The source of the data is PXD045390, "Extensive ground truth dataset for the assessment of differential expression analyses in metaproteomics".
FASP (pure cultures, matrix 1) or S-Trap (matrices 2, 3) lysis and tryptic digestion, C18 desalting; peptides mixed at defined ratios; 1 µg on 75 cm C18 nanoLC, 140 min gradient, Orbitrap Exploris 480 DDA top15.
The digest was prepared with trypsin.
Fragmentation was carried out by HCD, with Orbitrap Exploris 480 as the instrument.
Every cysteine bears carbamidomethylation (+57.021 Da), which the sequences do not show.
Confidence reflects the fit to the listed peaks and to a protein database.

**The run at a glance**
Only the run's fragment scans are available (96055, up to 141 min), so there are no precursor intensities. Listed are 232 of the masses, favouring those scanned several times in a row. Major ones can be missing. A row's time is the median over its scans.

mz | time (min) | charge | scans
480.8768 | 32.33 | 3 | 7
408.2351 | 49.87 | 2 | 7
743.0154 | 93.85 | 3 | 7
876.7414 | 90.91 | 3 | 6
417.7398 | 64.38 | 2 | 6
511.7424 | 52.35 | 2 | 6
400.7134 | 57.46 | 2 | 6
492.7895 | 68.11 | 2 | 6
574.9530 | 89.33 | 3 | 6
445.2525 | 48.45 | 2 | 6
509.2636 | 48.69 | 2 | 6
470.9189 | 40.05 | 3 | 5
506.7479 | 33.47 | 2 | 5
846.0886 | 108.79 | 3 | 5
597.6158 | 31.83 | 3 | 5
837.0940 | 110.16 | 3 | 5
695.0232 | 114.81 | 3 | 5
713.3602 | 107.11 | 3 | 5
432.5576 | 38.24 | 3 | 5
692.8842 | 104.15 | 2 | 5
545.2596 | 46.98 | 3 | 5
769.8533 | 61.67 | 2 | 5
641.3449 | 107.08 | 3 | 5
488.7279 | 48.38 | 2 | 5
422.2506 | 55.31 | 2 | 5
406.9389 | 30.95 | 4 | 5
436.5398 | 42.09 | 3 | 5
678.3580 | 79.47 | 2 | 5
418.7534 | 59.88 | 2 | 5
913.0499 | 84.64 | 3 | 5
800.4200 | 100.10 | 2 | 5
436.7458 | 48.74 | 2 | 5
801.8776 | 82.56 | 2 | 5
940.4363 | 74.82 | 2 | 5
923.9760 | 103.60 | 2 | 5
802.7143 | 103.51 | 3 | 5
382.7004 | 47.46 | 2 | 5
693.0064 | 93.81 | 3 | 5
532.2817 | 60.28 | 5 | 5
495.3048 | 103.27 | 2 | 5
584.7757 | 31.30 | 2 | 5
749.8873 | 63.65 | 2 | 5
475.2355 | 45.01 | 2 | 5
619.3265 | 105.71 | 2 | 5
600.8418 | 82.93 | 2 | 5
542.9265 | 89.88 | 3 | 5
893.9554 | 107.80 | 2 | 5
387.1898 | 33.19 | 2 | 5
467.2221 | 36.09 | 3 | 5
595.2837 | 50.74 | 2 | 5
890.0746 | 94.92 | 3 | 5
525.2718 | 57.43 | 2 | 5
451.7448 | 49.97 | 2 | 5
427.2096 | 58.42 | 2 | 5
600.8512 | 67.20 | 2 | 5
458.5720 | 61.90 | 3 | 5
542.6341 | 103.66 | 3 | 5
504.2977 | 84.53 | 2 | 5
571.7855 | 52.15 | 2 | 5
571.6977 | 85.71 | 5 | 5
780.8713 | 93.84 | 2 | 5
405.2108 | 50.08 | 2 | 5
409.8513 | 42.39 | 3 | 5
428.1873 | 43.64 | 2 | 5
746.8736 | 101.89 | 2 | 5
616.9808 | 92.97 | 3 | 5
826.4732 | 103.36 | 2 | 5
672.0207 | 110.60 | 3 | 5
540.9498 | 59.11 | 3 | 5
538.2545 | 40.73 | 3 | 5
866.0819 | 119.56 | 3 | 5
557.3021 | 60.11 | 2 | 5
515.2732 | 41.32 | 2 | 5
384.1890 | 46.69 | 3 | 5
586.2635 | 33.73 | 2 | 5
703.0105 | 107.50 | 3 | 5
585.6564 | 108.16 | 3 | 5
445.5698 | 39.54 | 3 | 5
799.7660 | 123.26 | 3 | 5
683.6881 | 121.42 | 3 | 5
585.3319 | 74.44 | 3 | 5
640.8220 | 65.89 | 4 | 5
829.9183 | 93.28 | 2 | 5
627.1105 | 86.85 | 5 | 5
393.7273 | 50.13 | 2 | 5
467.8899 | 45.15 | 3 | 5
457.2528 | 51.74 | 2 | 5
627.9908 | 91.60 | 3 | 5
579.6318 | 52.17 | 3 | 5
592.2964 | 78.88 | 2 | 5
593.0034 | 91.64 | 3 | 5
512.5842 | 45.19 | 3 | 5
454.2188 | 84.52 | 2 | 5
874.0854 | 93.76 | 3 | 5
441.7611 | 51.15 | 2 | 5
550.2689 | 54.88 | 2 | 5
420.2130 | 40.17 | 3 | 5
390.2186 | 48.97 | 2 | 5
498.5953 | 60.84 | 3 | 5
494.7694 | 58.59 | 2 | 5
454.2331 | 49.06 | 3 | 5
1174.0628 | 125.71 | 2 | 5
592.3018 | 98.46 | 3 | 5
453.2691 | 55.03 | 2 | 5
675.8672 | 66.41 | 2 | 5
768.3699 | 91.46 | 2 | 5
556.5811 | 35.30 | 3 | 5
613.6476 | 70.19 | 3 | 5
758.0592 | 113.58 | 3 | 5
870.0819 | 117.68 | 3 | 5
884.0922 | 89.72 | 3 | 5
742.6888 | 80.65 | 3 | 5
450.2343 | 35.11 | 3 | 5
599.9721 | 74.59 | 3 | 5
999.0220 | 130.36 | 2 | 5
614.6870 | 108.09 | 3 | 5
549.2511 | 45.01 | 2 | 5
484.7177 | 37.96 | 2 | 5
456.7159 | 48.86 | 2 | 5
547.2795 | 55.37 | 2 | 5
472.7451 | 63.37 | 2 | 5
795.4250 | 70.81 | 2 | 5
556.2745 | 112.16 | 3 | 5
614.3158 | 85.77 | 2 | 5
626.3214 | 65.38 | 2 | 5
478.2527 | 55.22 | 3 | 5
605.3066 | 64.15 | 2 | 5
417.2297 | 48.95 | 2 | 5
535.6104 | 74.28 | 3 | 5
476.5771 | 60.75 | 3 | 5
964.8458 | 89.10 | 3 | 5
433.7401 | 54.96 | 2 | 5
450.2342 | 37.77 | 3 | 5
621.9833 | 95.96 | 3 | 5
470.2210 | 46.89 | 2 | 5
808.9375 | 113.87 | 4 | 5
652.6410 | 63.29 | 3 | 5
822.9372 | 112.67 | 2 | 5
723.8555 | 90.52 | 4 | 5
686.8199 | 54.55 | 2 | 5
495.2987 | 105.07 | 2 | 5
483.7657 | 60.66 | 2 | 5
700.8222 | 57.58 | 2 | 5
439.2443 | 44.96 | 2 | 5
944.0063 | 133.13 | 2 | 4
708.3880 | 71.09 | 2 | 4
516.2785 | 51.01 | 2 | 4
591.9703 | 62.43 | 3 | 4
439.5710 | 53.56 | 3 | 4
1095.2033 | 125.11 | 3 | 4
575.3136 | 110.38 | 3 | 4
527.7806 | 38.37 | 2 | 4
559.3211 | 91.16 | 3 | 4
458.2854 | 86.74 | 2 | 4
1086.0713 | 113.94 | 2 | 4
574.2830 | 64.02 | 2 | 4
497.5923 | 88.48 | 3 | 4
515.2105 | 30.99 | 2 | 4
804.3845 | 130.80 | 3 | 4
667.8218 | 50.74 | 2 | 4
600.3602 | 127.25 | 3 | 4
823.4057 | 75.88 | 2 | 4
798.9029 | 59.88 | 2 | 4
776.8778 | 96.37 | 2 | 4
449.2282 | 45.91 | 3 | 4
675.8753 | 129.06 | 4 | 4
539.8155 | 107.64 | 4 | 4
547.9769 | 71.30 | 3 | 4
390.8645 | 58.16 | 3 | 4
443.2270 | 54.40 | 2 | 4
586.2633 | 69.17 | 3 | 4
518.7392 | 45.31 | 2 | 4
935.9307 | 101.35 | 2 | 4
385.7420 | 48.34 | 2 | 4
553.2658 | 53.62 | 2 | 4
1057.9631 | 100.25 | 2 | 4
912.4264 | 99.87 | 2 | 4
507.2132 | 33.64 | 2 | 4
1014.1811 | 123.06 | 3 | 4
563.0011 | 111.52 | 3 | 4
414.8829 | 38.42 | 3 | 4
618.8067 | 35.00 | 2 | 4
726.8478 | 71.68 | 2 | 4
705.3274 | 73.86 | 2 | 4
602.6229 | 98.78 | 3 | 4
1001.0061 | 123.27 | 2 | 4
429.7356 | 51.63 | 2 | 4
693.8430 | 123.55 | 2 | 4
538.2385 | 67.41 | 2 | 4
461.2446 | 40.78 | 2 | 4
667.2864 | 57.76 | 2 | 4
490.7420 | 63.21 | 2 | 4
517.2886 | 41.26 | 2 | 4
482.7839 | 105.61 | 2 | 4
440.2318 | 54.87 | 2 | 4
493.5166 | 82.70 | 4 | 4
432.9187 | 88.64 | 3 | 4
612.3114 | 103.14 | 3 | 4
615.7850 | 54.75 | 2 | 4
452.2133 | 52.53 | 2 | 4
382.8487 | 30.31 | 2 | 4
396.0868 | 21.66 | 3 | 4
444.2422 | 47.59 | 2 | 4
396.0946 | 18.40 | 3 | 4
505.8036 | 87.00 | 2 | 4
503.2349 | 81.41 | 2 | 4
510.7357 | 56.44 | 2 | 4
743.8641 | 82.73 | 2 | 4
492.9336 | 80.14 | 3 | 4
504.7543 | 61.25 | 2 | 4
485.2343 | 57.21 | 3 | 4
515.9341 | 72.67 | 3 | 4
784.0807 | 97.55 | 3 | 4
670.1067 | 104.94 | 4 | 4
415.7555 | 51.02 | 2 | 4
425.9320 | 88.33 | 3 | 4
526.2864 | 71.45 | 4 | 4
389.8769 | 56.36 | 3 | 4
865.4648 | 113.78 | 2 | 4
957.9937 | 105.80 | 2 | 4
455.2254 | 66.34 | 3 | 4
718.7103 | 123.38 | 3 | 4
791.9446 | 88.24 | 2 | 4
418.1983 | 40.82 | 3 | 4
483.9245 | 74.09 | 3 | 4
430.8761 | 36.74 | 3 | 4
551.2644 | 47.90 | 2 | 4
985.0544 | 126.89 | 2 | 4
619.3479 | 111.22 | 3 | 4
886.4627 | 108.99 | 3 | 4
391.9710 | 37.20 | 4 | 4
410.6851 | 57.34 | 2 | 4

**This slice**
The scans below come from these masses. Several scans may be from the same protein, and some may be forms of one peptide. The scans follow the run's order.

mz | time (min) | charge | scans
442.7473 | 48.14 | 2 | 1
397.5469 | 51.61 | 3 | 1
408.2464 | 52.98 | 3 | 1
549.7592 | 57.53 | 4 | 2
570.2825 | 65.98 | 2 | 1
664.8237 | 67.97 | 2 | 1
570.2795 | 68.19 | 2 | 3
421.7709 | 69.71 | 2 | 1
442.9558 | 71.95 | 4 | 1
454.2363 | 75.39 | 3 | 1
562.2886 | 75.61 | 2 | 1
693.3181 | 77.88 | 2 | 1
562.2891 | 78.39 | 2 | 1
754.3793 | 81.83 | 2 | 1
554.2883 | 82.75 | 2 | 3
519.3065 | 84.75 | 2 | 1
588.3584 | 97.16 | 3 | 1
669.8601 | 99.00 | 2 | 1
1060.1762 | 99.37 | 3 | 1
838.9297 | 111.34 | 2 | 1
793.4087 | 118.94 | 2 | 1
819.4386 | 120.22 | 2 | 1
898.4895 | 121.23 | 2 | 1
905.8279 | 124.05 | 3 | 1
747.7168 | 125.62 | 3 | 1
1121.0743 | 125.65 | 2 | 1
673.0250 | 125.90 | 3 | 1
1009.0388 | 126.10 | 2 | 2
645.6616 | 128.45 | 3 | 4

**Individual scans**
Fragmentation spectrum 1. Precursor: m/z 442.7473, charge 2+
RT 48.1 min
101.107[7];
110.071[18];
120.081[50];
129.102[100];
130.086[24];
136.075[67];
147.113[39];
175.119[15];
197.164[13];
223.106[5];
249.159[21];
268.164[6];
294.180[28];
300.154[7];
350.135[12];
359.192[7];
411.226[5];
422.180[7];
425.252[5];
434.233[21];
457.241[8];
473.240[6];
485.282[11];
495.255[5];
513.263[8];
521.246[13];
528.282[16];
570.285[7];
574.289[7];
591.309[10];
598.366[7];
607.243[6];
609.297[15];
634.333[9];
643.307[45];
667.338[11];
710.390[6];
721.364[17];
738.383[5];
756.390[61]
Matched peaks:
* 101.107 = a1
* 120.081 = imm. F
* 129.102 = y1-H2O
* 130.086 = y1-NH3
* 136.075 = imm. Y
* 147.113 = y1
* 294.180 = y2
* 300.154 = int(LDA)
* 350.135 = int(DAY)
* 411.226 = b4-NH3
* 434.233 = p-NH3++
* 457.241 = y3
* 528.282 = y4
* 574.289 = b5-NH3
* 591.309 = b5
* 643.307 = y5
* 710.390 = a6
* 738.383 = b6
* 756.390 = y6
ID: KLDAYFK
Confidence in the match: 99%
Source protein: DUF3126 family protein (RL2210, Q1MH65, Rhizobium johnstonii)
Apparently also in the isolation window: YSIVCSR [z=2] - y1 175.119, y3 422.180, y4 521.246, y5 634.333, y6 721.364

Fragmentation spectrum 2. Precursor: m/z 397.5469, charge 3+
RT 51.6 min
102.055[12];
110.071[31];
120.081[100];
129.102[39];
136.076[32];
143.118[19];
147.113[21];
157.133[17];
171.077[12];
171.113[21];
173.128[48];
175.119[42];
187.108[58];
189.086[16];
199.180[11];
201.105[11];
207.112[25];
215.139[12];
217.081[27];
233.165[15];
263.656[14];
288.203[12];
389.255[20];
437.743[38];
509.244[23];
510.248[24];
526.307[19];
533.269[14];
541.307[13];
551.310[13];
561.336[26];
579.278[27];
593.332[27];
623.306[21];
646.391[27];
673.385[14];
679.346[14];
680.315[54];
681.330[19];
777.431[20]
Matched peaks:
* 102.055 = imm. E
* 175.119 = y1
* 189.086 = a2
* 217.081 = b2
* 437.743 = y7++
* 646.391 = y5
* 777.431 = y6
ID: TDVPMETLKR isolated at M+1
Confidence in the match: 99%
Source protein: AsnC family transcriptional regulator (RL2986, Q1MEZ9, Rhizobium johnstonii)

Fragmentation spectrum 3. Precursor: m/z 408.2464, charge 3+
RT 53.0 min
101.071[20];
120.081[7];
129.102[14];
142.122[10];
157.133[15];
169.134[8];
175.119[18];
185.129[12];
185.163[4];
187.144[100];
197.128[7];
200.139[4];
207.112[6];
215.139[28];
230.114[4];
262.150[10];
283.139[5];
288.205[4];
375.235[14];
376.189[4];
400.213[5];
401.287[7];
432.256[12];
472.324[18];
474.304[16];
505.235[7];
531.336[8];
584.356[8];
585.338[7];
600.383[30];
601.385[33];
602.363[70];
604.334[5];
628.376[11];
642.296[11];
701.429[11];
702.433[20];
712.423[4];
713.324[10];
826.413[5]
Matched peaks:
* 175.119 = y1
* 200.139 = b2
* 288.205 = y2
* 432.256 = y4
* 628.376 = y6
ID: AKPANLPVSGLR
Confidence in the match: 85%
Source protein: Urea amidolyase (pRL90294, Q1M8E8, Rhizobium johnstonii)

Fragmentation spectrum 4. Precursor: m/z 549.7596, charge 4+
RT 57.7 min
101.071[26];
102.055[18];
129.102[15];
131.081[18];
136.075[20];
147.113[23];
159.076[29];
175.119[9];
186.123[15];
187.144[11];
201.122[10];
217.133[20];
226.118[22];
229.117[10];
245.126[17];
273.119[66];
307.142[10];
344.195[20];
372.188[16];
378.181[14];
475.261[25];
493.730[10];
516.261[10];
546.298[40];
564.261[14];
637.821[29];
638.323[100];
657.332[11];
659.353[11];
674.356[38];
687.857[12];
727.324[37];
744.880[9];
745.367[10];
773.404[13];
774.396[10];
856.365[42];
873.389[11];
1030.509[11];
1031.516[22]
Matched peaks: nothing assigned
ID: no peptide assigned

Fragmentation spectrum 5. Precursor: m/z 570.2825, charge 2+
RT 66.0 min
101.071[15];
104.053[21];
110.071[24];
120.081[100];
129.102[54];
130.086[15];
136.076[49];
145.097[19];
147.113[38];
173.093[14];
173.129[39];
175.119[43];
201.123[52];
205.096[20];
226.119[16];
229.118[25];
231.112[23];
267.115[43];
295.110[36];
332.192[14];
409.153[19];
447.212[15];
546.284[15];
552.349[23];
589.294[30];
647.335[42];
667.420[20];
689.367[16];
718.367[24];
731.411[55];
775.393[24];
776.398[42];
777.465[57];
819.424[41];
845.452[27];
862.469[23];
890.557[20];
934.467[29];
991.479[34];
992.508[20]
Matched peaks:
* 101.071 = imm. Q
* 104.053 = imm. M
* 120.081 = imm. F
* 129.102 = y1-H2O
* 130.086 = y1-NH3
* 147.113 = y1
* 231.112 = b2-CH4SO
* 267.115 = a2
* 295.110 = b2
* 409.153 = b3
* 731.411 = y6
* 845.452 = y7
ID: M(ox)FNPQM(ox)IVK
Confidence in the match: 99%
Source protein: DUF3126 family protein (RL2210, Q1MH65, Rhizobium johnstonii)

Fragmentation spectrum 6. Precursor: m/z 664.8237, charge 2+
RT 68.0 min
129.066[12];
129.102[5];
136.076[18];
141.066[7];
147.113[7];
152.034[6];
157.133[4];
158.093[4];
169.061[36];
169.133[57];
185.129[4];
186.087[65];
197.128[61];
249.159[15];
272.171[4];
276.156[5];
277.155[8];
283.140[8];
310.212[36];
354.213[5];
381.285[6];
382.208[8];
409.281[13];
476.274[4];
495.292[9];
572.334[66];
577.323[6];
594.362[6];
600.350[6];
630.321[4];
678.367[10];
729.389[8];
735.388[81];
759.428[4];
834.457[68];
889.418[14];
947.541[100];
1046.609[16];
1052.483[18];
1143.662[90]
Matched peaks:
* 136.076 = imm. Y
* 158.093 = y1-NH3
* 249.159 = a2
* 272.171 = y2
* 277.155 = b2
* 600.350 = y5
* 729.389 = y6
* 889.418 = y7
* 1052.483 = y8
ID: LYYCETLNPR
Confidence in the match: 90%
Source protein: Glutathione S-transferase (RL1212, Q1MK02, Rhizobium johnstonii)
Apparently also in the isolation window: GQPVLVGTTSIEK [z=2] - y1 147.113, b2 186.087, y2 276.156, b3 283.140, b4 382.208, y4 476.274, b5 495.292, y5 577.323, b6 594.362, y6 678.367, y7 735.388, y8 834.457, y9 947.541, y10 1046.609, y11 1143.662

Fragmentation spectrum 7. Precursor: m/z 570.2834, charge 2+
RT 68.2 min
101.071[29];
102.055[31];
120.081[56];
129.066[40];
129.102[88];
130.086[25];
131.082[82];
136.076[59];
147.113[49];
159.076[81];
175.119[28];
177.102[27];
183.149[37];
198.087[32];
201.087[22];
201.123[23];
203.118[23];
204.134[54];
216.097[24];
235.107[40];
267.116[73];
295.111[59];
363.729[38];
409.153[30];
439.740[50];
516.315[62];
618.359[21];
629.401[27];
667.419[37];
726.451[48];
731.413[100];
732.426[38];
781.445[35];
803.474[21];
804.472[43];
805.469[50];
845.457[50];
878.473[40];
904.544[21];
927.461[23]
Same precursor as scan 5, but 2 min later. Recurring here: scan 5's b2, b3, y1, y6 and y7.
Matched peaks:
* 101.071 = imm. Q
* 120.081 = imm. F
* 129.102 = y1-H2O
* 130.086 = y1-NH3
* 147.113 = y1
* 267.116 = a2
* 295.111 = b2
* 409.153 = b3
* 731.413 = y6
* 845.457 = y7
ID: M(ox)FNPQM(ox)IVK
Confidence in the match: 90%
Source protein: DUF3126 family protein (RL2210, Q1MH65, Rhizobium johnstonii)

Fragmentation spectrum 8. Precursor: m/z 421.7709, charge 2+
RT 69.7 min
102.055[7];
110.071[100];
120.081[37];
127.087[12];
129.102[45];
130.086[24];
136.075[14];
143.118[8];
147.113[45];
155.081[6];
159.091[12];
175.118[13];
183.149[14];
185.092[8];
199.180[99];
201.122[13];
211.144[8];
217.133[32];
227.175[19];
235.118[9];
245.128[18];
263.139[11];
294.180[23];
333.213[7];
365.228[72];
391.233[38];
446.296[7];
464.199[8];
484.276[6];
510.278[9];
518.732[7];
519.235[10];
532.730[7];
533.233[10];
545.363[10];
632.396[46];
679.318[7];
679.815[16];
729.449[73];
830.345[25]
Matched peaks:
* 129.102 = y1-H2O
* 130.086 = y1-NH3
* 147.113 = y1
* 183.149 = a2
* 211.144 = b2
* 333.213 = y3
* 365.228 = y7++
* 446.296 = y4
* 484.276 = int(PSVLS)
* 545.363 = y5
* 632.396 = y6
* 729.449 = y7
ID: IPSVLSVK
Confidence in the match: 99%
Source protein: AsnC family transcriptional regulator (RL2986, Q1MEZ9, Rhizobium johnstonii)

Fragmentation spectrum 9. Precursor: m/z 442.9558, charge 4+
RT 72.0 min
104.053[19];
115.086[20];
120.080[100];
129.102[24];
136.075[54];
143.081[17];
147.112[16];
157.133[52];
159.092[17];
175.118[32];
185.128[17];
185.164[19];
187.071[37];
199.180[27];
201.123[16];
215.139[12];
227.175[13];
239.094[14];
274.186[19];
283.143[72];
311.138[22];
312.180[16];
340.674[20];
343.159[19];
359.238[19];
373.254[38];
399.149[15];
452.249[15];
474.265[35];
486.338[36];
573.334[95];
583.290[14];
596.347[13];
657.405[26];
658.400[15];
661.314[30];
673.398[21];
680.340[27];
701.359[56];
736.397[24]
Matched peaks:
* 120.080 = imm. F
* 159.092 = imm. W
* 175.118 = y1
* 201.123 = b2
* 312.180 = y2
* 661.314 = y5
ID: LSDSVASDFWPHDHR
Confidence in the match: 90%
Source protein: Glutathione S-transferase (RL1212, Q1MK02, Rhizobium johnstonii)
Apparently also in the isolation window: FYVDAIR [z=2] - b2 311.138, y3 359.238, y4 474.265, y5 573.334, y6 736.397

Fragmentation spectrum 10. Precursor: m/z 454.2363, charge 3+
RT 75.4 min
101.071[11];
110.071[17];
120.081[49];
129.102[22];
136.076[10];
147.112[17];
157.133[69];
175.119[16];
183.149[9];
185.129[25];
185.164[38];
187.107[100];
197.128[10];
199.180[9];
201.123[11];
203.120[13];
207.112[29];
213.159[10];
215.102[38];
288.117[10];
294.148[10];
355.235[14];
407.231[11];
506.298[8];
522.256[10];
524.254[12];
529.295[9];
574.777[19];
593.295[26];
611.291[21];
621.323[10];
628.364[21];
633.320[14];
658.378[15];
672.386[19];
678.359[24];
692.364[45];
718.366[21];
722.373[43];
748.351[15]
Matched peaks:
* 110.071 = imm. H
* 136.076 = imm. Y
* 175.119 = y1
* 185.164 = a2
* 213.159 = b2
* 574.777 = y9++
* 611.291 = y4
* 748.351 = y5
ID: IVTADLHSYWR
Confidence in the match: 99%
Source protein: AsnC family transcriptional regulator (RL2986, Q1MEZ9, Rhizobium johnstonii)

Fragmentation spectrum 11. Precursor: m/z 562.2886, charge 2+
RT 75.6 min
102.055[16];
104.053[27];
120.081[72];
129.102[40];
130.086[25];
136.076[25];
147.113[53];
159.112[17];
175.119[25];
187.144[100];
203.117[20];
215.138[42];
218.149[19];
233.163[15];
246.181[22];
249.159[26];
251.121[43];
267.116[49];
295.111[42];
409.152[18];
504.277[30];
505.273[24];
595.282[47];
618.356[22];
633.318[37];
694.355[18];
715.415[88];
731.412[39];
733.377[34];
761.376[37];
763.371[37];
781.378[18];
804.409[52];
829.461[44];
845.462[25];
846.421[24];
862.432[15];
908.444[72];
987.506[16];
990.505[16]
Compared with scan 5, this peptide measures about 15.99 Da lighter. Shared peaks include that scan's b2, b3 and y1. Moved by the same mass: scan 5's y6 to 715.415, y7 to 829.461.
Matched peaks:
* 104.053 = imm. M
* 120.081 = imm. F
* 129.102 = y1-H2O
* 130.086 = y1-NH3
* 147.113 = y1
* 246.181 = y2
* 267.116 = a2
* 295.111 = b2
* 409.152 = b3
* 715.415 = y6
* 829.461 = y7
ID: M(ox)FNPQMIVK
Confidence in the match: 99%
Source protein: DUF3126 family protein (RL2210, Q1MH65, Rhizobium johnstonii)
Apparently also in the isolation window: HAGLSEVSVADIEAASK [z=3] - b6 595.282, b7 694.355, b8 781.378, y8 804.409, y10 990.505

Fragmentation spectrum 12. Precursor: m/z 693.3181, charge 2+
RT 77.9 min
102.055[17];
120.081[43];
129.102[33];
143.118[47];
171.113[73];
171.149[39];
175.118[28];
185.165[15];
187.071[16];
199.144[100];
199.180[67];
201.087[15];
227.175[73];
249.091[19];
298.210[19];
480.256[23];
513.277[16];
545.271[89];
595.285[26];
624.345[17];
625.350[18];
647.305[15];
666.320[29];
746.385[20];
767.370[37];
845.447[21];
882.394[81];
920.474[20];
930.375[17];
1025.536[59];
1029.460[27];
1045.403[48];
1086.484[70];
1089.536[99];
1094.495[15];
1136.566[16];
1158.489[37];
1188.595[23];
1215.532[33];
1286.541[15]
Matched peaks:
* 102.055 = imm. E
* 120.081 = imm. F
* 143.118 = a2
* 171.113 = b2
* 175.118 = y1
* 480.256 = y4
* 595.285 = y5
* 666.320 = y6
* 767.370 = y7
* 882.394 = y8
* 1029.460 = y9
* 1086.484 = y10
* 1215.532 = y11
ID: VAEGFDTADAFSR
Confidence in the match: 99%
Source protein: Urea amidolyase (pRL90294, Q1M8E8, Rhizobium johnstonii)

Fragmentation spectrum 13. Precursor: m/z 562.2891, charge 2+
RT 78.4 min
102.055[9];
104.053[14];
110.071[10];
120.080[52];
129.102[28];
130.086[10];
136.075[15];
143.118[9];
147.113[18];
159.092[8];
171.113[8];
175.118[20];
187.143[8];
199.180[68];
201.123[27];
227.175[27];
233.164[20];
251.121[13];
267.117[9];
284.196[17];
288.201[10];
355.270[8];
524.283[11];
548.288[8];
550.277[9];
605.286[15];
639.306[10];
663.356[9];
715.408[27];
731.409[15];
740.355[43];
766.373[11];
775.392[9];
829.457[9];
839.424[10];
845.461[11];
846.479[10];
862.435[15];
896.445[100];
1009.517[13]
Relative to scan 5, the neutral mass is about 15.99 Da lighter. Recurring here: that scan's y1, y6 and y7.
Matched peaks:
* 104.053 = imm. M
* 120.080 = imm. F
* 129.102 = y1-H2O
* 130.086 = y1-NH3
* 147.113 = y1
* 251.121 = a2
* 731.409 = y6
* 845.461 = y7
ID: MFNPQM(ox)IVK
Confidence in the match: 75%
Competing matches: M(ox)FNPQMIVK (prob. 10%)
Same sequence; the site is what is uncertain.
Source protein: DUF3126 family protein (RL2210, Q1MH65, Rhizobium johnstonii)
Apparently also in the isolation window: LLGVTDSYVR [z=2] - y1 175.118, b2 227.175, b3 284.196, y4 524.283, y5 639.306, y6 740.355, y7 839.424, y8 896.445

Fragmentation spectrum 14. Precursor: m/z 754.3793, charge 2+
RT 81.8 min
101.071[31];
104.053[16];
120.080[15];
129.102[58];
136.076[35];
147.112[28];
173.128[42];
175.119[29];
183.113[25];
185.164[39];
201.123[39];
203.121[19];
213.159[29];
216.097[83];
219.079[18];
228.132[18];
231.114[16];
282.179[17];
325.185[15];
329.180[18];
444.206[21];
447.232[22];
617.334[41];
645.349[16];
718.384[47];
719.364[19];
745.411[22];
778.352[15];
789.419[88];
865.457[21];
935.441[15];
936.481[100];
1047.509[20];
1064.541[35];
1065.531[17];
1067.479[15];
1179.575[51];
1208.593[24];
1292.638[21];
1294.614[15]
Matched peaks:
* 101.071 = imm. Q
* 120.080 = imm. F
* 175.119 = y1
* 216.097 = b2
* 228.132 = int(NL)
* 329.180 = b3
* 444.206 = b4
* 447.232 = y4
* 617.334 = y6
* 718.384 = y7
* 789.419 = y8
* 936.481 = y9
* 1047.509 = y10-NH3
* 1064.541 = y10
* 1179.575 = y11
* 1292.638 = y12
ID: TNLDQFATGLNGTR
Confidence in the match: 99%
Source protein: Urea amidolyase (pRL90294, Q1M8E8, Rhizobium johnstonii)

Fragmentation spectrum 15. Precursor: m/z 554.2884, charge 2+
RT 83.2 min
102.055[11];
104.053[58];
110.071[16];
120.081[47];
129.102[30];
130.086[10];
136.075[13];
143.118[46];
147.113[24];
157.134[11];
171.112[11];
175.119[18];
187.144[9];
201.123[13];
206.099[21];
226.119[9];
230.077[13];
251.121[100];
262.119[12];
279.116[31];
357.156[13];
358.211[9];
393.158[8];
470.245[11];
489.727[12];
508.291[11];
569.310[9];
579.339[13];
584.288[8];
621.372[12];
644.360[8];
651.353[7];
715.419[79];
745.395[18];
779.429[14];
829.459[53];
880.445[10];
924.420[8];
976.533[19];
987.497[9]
Compared with scan 11, this peptide measures about 16.00 Da lighter. Shared peaks include scan 11's y1, y6 and y7. Shifted by that mass: that scan's b2 to 279.116, b3 to 393.158.
Matched peaks:
* 104.053 = imm. M
* 120.081 = imm. F
* 129.102 = y1-H2O
* 130.086 = y1-NH3
* 147.113 = y1
* 226.119 = int(PQ)
* 251.121 = a2
* 262.119 = int(FN)
* 279.116 = b2
* 357.156 = int(PQM)
* 358.211 = y6++
* 393.158 = b3
* 470.245 = int(PQMI)
* 569.310 = int(PQMIV)
* 715.419 = y6
* 829.459 = y7
* 976.533 = y8
ID: MFNPQMIVK
Confidence in the match: 99%
Source protein: DUF3126 family protein (RL2210, Q1MH65, Rhizobium johnstonii)

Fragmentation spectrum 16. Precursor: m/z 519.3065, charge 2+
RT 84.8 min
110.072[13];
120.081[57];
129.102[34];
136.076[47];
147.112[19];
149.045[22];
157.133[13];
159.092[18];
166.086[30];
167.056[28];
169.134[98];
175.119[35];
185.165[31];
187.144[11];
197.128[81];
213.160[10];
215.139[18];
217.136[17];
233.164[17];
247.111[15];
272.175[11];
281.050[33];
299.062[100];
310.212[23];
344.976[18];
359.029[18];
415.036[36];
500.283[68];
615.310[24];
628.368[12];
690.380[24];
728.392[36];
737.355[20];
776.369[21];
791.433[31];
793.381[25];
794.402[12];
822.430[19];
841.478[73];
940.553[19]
Matched peaks:
* 169.134 = a2
* 175.119 = y1
* 197.128 = b2
* 310.212 = b3
* 500.283 = y4
* 615.310 = y5
* 728.392 = y6
* 841.478 = y7
* 940.553 = y8
ID: PVILDPIDR
Confidence in the match: 90%
Source protein: AsnC family transcriptional regulator (RL2986, Q1MEZ9, Rhizobium johnstonii)

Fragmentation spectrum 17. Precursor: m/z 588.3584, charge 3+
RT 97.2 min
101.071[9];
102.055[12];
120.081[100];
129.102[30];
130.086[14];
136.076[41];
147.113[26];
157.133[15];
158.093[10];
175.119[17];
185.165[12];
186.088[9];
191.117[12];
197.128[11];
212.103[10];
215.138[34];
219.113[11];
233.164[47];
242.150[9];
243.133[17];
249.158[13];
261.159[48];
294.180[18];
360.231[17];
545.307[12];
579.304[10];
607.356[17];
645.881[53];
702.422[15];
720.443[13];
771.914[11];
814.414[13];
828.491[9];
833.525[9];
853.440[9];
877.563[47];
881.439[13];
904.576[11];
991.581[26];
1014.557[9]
Matched peaks:
* 120.081 = imm. F
* 158.093 = y1-NH3
* 175.119 = y1
* 212.103 = int(PN)
* 233.164 = a2
* 261.159 = b2
* 360.231 = b3
* 645.881 = y12++
* 702.422 = y13++
* 877.563 = y8
ID: LFVLPNTTPPKPGLLR
Confidence in the match: 90%
Source protein: Urea amidolyase (pRL90294, Q1M8E8, Rhizobium johnstonii)

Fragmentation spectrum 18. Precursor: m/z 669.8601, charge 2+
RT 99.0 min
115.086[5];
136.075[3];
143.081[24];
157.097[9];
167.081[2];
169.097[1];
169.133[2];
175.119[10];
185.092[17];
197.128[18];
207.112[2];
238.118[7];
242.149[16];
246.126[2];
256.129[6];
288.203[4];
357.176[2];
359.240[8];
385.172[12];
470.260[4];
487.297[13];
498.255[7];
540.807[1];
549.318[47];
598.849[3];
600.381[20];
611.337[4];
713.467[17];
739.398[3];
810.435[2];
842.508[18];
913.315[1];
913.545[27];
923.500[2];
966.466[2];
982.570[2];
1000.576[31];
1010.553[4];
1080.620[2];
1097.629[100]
Matched peaks: nothing assigned
ID: no confident match
Part of the spectrum fits: AAVPSAELLQAIR [z=2] - b2 143.081, y1 175.119, b3 242.149, y2 288.203, y3 359.240, y4 487.297, y5 600.381, y6 713.467, b8 739.398, y7 842.508, y8 913.545, y9 1000.576, y10 1097.629

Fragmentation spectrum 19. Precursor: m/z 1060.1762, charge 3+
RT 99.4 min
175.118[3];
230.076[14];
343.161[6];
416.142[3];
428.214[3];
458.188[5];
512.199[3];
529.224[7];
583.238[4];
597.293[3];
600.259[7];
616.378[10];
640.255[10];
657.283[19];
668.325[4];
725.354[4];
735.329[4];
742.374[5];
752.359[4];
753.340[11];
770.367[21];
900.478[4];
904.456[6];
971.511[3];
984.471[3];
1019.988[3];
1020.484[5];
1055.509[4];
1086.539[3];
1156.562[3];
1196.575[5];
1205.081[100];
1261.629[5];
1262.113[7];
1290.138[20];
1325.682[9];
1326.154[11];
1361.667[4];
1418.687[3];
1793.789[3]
Matched peaks:
* 175.118 = y1
* 230.076 = b2
* 343.161 = b3
* 458.188 = b4
* 512.199 = b5-NH3
* 529.224 = b5
* 583.238 = b6-NH3
* 600.259 = b6
* 616.378 = y6
* 640.255 = b7-NH3
* 657.283 = b7
* 742.374 = a8
* 752.359 = b8-H2O
* 753.340 = b8-NH3
* 770.367 = b8
* 904.456 = y16++
* 984.471 = y17++
* 1019.988 = y18++
* 1020.484 = y18++ isotope
* 1055.509 = y19++
* 1156.562 = y21++
* 1196.575 = y22-NH3++
* 1205.081 = y22++
* 1261.629 = y23++
* 1290.138 = y24++
* 1418.687 = y27++
ID: DNIDAAGLPTTAACPAYEYRPEADATVVAR
Confidence in the match: 90%
Source protein: Urea amidolyase (pRL90294, Q1M8E8, Rhizobium johnstonii)

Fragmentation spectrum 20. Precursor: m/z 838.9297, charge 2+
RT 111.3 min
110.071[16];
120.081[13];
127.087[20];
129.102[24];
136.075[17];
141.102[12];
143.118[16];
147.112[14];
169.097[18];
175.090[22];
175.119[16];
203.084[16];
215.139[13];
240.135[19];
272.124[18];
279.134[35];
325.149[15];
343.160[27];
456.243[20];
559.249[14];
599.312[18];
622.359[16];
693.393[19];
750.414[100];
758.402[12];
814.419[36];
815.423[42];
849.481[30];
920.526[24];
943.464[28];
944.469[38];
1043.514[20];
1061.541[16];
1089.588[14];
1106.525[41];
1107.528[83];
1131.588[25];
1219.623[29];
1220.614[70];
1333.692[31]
Matched peaks:
* 136.075 = imm. Y
* 175.119 = y1
* 272.124 = b3
* 325.149 = b4-H2O
* 343.160 = b4
* 456.243 = b5
* 814.419 = y7
* 815.423 = y7 isotope
* 943.464 = y8
* 944.469 = y8 isotope
* 1106.525 = y9
* 1107.528 = y9 isotope
ID: EAAALLYEGPWVAER isolated at M+2
Confidence in the match: 99%
Source protein: Urea amidolyase (pRL90294, Q1M8E8, Rhizobium johnstonii)

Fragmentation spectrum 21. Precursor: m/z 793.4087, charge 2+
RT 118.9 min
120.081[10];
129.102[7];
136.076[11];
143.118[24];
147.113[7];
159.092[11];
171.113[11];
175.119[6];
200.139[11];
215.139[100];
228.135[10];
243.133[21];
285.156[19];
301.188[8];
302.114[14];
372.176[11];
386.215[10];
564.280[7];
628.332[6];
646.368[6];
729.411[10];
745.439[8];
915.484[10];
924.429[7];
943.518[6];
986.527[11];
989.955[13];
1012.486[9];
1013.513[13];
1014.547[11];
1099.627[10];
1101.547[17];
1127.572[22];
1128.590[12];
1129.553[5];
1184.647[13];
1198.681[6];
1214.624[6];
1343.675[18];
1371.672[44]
Matched peaks:
* 120.081 = imm. F
* 159.092 = imm. W
* 215.139 = y2
* 243.133 = b2
* 372.176 = b3
* 564.280 = b9++
* 729.411 = y6
* 915.484 = y7
* 986.527 = y8
* 1013.513 = b8
* 1101.547 = y9
* 1214.624 = y10
* 1343.675 = y11
* 1371.672 = b11
ID: LEELDAWRNPFPV
Confidence in the match: 99%
Source protein: Glutathione S-transferase (RL1212, Q1MK02, Rhizobium johnstonii)

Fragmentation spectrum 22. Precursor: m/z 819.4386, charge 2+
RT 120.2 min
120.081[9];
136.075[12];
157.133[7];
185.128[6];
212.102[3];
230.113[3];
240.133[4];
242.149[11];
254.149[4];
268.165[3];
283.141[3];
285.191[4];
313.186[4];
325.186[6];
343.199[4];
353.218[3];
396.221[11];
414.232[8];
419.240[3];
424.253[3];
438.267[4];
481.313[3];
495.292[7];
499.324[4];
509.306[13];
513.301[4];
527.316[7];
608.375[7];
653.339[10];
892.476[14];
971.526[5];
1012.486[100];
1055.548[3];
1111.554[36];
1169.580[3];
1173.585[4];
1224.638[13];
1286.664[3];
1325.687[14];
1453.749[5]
Matched peaks:
* 120.081 = imm. F
* 136.075 = imm. Y
* 157.133 = a2
* 185.128 = b2
* 212.102 = int(GAT-H2O)
* 230.113 = int(GAT)
* 242.149 = b3
* 285.191 = a4
* 313.186 = b4
* 343.199 = int(LGAT)
* 396.221 = b5-H2O
* 414.232 = b5
* 419.240 = y3
* 499.324 = a6
* 509.306 = b6-H2O
* 527.316 = b6
* 608.375 = b7-H2O
* 653.339 = y5
* 1012.486 = y8
* 1111.554 = y9
* 1224.638 = y10
* 1325.687 = y11
* 1453.749 = y13
ID: ALGATIVPFDYAPFR
Confidence in the match: 99%
Source protein: Urea amidolyase (pRL90294, Q1M8E8, Rhizobium johnstonii)

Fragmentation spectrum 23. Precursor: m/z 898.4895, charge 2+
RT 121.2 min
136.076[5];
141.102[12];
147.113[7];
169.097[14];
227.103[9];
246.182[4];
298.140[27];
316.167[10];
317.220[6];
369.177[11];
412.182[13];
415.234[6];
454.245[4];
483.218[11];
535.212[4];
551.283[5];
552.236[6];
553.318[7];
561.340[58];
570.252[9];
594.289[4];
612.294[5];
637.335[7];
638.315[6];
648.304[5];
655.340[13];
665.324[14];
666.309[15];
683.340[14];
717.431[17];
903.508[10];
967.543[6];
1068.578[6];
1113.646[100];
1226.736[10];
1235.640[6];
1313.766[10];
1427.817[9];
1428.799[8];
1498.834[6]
Matched peaks:
* 141.102 = a2
* 147.113 = y1
* 169.097 = b2
* 227.103 = int(PE)
* 246.182 = y2
* 298.140 = b3
* 316.167 = int(PFA)
* 317.220 = y3
* 369.177 = b4
* 412.182 = int(PEAN)
* 415.234 = int(VPFA)
* 454.245 = int(PLWG)
* 483.218 = b5
* 552.236 = b6-H2O
* 561.340 = y5
* 570.252 = b6
* 612.294 = int(PEANSL)
* 655.340 = a7
* 665.324 = b7-H2O
* 666.309 = b7-NH3
* 683.340 = b7
* 717.431 = y7
* 903.508 = y8
* 1113.646 = y10
* 1226.736 = y11
* 1235.640 = b12
* 1313.766 = y12
* 1427.817 = y13
* 1498.834 = y14
ID: APEANSLPLWGVPFAVK
Confidence in the match: 99%
Source protein: Urea amidolyase (pRL90294, Q1M8E8, Rhizobium johnstonii)

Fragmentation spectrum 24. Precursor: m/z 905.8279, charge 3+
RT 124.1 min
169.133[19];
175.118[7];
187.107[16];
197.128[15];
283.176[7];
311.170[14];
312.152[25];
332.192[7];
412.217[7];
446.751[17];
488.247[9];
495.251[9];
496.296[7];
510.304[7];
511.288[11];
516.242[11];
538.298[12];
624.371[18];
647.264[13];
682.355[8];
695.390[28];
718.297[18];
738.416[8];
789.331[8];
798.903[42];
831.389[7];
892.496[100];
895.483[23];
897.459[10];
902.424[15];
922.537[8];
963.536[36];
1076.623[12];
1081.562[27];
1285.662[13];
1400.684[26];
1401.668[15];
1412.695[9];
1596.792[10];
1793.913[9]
Matched peaks:
* 175.118 = y1
* 311.170 = int(PGGV)
* 412.217 = int(PGGVT)
* 446.751 = y8++
* 496.296 = y4
* 510.304 = a7
* 511.288 = int(PGGVTV)
* 538.298 = b7
* 647.264 = int(PAFTDD)
* 682.355 = y6
* 738.416 = b9
* 892.496 = y8
* 897.459 = y17++
* 922.537 = b11
* 963.536 = y9
* 1076.623 = y10
* 1793.913 = y17
ID: GGLPGGVTVIAPAFTDDALAPLADALHR
Confidence in the match: 90%
Source protein: Urea amidolyase (pRL90294, Q1M8E8, Rhizobium johnstonii)
Apparently also in the isolation window: DVPVDGFWSISLYNAK [z=2] - b3 312.152, y3 332.192, y4 495.251, y8 895.483, y9 1081.562, y11 1285.662, y12 1400.684, y14 1596.792

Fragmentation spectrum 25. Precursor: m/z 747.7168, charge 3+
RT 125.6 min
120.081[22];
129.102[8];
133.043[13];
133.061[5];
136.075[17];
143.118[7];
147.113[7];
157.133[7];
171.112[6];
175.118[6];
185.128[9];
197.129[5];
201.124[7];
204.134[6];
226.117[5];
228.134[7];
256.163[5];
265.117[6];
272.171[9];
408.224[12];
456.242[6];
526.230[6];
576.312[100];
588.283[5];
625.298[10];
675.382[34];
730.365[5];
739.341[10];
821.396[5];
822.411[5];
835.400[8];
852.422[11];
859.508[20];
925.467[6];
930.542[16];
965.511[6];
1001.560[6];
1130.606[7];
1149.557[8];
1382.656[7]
Matched peaks:
* 120.081 = imm. F
* 129.102 = y1-H2O
* 133.043 = imm. C(cam)
* 136.075 = imm. Y
* 143.118 = int(AV-CO)
* 147.113 = y1
* 157.133 = int(AI-CO)
* 171.112 = int(AV)
* 185.128 = int(AI)
* 197.129 = int(VP)
* 204.134 = y2
* 226.117 = int(PAG)
* 228.134 = int(NL)
* 256.163 = int(AAI)
* 265.117 = b2
* 408.224 = y4
* 456.242 = int(NLLD)
* 526.230 = b4
* 576.312 = y6
* 625.298 = b5
* 675.382 = y7
* 739.341 = b6
* 835.400 = b7-NH3
* 852.422 = b7
* 859.508 = y9
* 930.542 = y10
* 965.511 = b8
ID: YTNFVNLLDCAAIAVPAGFGK
Confidence in the match: 99%
Source protein: Urea amidolyase (pRL90294, Q1M8E8, Rhizobium johnstonii)

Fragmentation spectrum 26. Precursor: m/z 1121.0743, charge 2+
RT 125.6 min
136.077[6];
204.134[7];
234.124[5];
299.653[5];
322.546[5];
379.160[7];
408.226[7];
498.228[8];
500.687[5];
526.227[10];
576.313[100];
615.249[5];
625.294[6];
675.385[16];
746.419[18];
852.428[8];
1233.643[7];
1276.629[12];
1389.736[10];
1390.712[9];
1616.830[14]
The same neutral mass as scan 25, at another charge and at about the same time. Shared peaks include that scan's b4, b5, b7, y2, y4, y6 and y7.
Matched peaks:
* 136.077 = imm. Y
* 204.134 = y2
* 379.160 = b3
* 408.226 = y4
* 526.227 = b4
* 576.313 = y6
* 625.294 = b5
* 675.385 = y7
* 746.419 = y8
* 852.428 = b7
* 1276.629 = y13
* 1389.736 = y14
* 1616.830 = y16
ID: YTNFVNLLDCAAIAVPAGFGK
Confidence in the match: 99%
Source protein: Urea amidolyase (pRL90294, Q1M8E8, Rhizobium johnstonii)

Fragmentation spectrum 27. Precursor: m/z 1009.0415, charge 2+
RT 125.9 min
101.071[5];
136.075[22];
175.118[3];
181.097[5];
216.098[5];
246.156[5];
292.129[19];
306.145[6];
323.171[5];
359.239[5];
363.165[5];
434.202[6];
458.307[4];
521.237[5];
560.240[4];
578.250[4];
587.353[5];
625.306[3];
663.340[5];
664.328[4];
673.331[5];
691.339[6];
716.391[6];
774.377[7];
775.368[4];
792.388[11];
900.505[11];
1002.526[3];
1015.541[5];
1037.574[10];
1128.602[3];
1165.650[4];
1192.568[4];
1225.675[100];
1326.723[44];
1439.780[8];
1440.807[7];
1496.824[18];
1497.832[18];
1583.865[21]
Matched peaks:
* 101.071 = imm. Q
* 136.075 = imm. Y
* 175.118 = y1
* 216.098 = int(QS)
* 246.156 = y2
* 292.129 = int(YQ)
* 306.145 = b3
* 359.239 = y3
* 363.165 = int(AYQ)
* 434.202 = b4
* 458.307 = y4
* 521.237 = b5
* 560.240 = b6-H2O
* 578.250 = b6
* 587.353 = y5
* 663.340 = a7
* 673.331 = b7-H2O
* 691.339 = b7
* 716.391 = y6
* 774.377 = b8-H2O
* 775.368 = b8-NH3
* 792.388 = b8
* 900.505 = y8
* 1002.526 = b10
* 1015.541 = y9
* 1225.675 = y11
* 1326.723 = y12
* 1496.824 = y14
* 1497.832 = y14 isotope
* 1583.865 = y15
ID: AAYQSGLTPLDAIEEVIAR
Confidence in the match: 90%
Source protein: Urea amidolyase (pRL90294, Q1M8E8, Rhizobium johnstonii)

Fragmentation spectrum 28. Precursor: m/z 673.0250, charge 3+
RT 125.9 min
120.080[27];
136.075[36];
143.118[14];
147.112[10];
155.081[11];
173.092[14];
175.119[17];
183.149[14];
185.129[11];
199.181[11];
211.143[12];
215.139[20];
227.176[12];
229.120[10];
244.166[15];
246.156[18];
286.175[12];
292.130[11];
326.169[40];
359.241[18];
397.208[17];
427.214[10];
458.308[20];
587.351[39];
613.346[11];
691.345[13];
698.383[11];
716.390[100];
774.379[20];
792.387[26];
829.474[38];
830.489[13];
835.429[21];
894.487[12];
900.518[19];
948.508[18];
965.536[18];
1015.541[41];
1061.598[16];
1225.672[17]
Same neutral mass as scan 27, at another charge and at about the same time. Recurring here: that scan's y2, y3, y4, y5, y6, y8, y9 and y11.
Matched peaks:
* 136.075 = imm. Y
* 175.119 = y1
* 183.149 = int(PL-CO)
* 185.129 = int(AI)
* 211.143 = int(PL)
* 215.139 = int(LT)
* 246.156 = y2
* 292.130 = int(YQ)
* 326.169 = int(PLD)
* 359.241 = y3
* 397.208 = int(PLDA)
* 458.308 = y4
* 587.351 = y5
* 613.346 = y11++
* 691.345 = b7
* 698.383 = y6-H2O
* 716.390 = y6
* 774.379 = b8-H2O
* 792.387 = b8
* 829.474 = y7
* 900.518 = y8
* 1015.541 = y9
* 1225.672 = y11
ID: AAYQSGLTPLDAIEEVIAR
Confidence in the match: 99%
Source protein: Urea amidolyase (pRL90294, Q1M8E8, Rhizobium johnstonii)

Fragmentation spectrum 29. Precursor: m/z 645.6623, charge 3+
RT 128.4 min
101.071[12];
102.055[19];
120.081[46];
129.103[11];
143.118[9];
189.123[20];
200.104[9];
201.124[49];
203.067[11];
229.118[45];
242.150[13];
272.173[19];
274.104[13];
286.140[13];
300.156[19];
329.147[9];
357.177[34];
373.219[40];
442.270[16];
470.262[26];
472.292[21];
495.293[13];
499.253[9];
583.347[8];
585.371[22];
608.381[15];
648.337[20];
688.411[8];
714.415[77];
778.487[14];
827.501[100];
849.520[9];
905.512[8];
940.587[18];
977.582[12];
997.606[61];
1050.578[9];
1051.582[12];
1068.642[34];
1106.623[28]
Matched peaks: nothing assigned
ID: no reliable match

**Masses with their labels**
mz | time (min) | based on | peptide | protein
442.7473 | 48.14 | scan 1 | KLDAYFK | DUF3126 family protein (Q1MH65)
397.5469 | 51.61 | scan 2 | TDVPMETLKR isolated at M+1 | AsnC family transcriptional regulator (Q1MEZ9)
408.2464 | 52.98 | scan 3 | AKPANLPVSGLR | Urea amidolyase (Q1M8E8)
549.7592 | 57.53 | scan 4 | unlabelled | -
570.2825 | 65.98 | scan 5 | M(ox)FNPQM(ox)IVK | DUF3126 family protein (Q1MH65)
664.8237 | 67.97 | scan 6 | LYYCETLNPR | Glutathione S-transferase (Q1MK02)
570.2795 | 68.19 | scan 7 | M(ox)FNPQM(ox)IVK | DUF3126 family protein (Q1MH65)
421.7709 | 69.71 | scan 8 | IPSVLSVK | AsnC family transcriptional regulator (Q1MEZ9)
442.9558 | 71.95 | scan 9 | LSDSVASDFWPHDHR | Glutathione S-transferase (Q1MK02)
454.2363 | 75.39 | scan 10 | IVTADLHSYWR | AsnC family transcriptional regulator (Q1MEZ9)
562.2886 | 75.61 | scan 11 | M(ox)FNPQMIVK | DUF3126 family protein (Q1MH65)
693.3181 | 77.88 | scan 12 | VAEGFDTADAFSR | Urea amidolyase (Q1M8E8)
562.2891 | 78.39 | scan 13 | MFNPQM(ox)IVK (site uncertain) | DUF3126 family protein (Q1MH65)
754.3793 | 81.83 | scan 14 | TNLDQFATGLNGTR | Urea amidolyase (Q1M8E8)
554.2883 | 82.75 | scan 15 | MFNPQMIVK | DUF3126 family protein (Q1MH65)
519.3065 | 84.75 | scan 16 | PVILDPIDR | AsnC family transcriptional regulator (Q1MEZ9)
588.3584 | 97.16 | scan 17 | LFVLPNTTPPKPGLLR | Urea amidolyase (Q1M8E8)
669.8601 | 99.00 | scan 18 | unlabelled | -
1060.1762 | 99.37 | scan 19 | DNIDAAGLPTTAACPAYEYRPEADATVVAR | Urea amidolyase (Q1M8E8)
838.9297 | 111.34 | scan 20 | EAAALLYEGPWVAER isolated at M+2 | Urea amidolyase (Q1M8E8)
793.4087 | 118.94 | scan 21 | LEELDAWRNPFPV | Glutathione S-transferase (Q1MK02)
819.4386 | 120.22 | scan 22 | ALGATIVPFDYAPFR | Urea amidolyase (Q1M8E8)
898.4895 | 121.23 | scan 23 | APEANSLPLWGVPFAVK | Urea amidolyase (Q1M8E8)
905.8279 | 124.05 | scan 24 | GGLPGGVTVIAPAFTDDALAPLADALHR | Urea amidolyase (Q1M8E8)
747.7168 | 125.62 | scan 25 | YTNFVNLLDCAAIAVPAGFGK | Urea amidolyase (Q1M8E8)
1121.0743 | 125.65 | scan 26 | YTNFVNLLDCAAIAVPAGFGK | Urea amidolyase (Q1M8E8)
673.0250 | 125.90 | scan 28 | AAYQSGLTPLDAIEEVIAR | Urea amidolyase (Q1M8E8)
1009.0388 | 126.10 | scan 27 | AAYQSGLTPLDAIEEVIAR | Urea amidolyase (Q1M8E8)
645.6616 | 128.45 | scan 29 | unlabelled | -

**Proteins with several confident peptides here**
- Scans 1, 5, 7, 11, 13 and 15: 2 peptides of DUF3126 family protein (RL2210, Q1MH65, Rhizobium johnstonii). These scans cover residues 8-14 and 16-24 of its 67 residues.
- Scans 2, 8, 10 and 16: 4 peptides of AsnC family transcriptional regulator (RL2986, Q1MEZ9, Rhizobium johnstonii). These scans cover residues 2-10, 112-122 and 131-148 of its 155 residues.
- Scans 3, 12, 14, 17, 19, 20, 22, 23, 24, 25, 26, 27 and 28: 11 peptides of Urea amidolyase (pRL90294, Q1M8E8, Rhizobium johnstonii). These scans cover residues 13-31, 61-107, 119-132, 226-238, 240-251, 281-310, 396-444 and 509-524 of its 601 residues.
- Scans 6, 9 and 21: 3 peptides of Glutathione S-transferase (RL1212, Q1MK02, Rhizobium johnstonii). These scans cover residues 8-17, 76-90 and 194-206 of its 206 residues.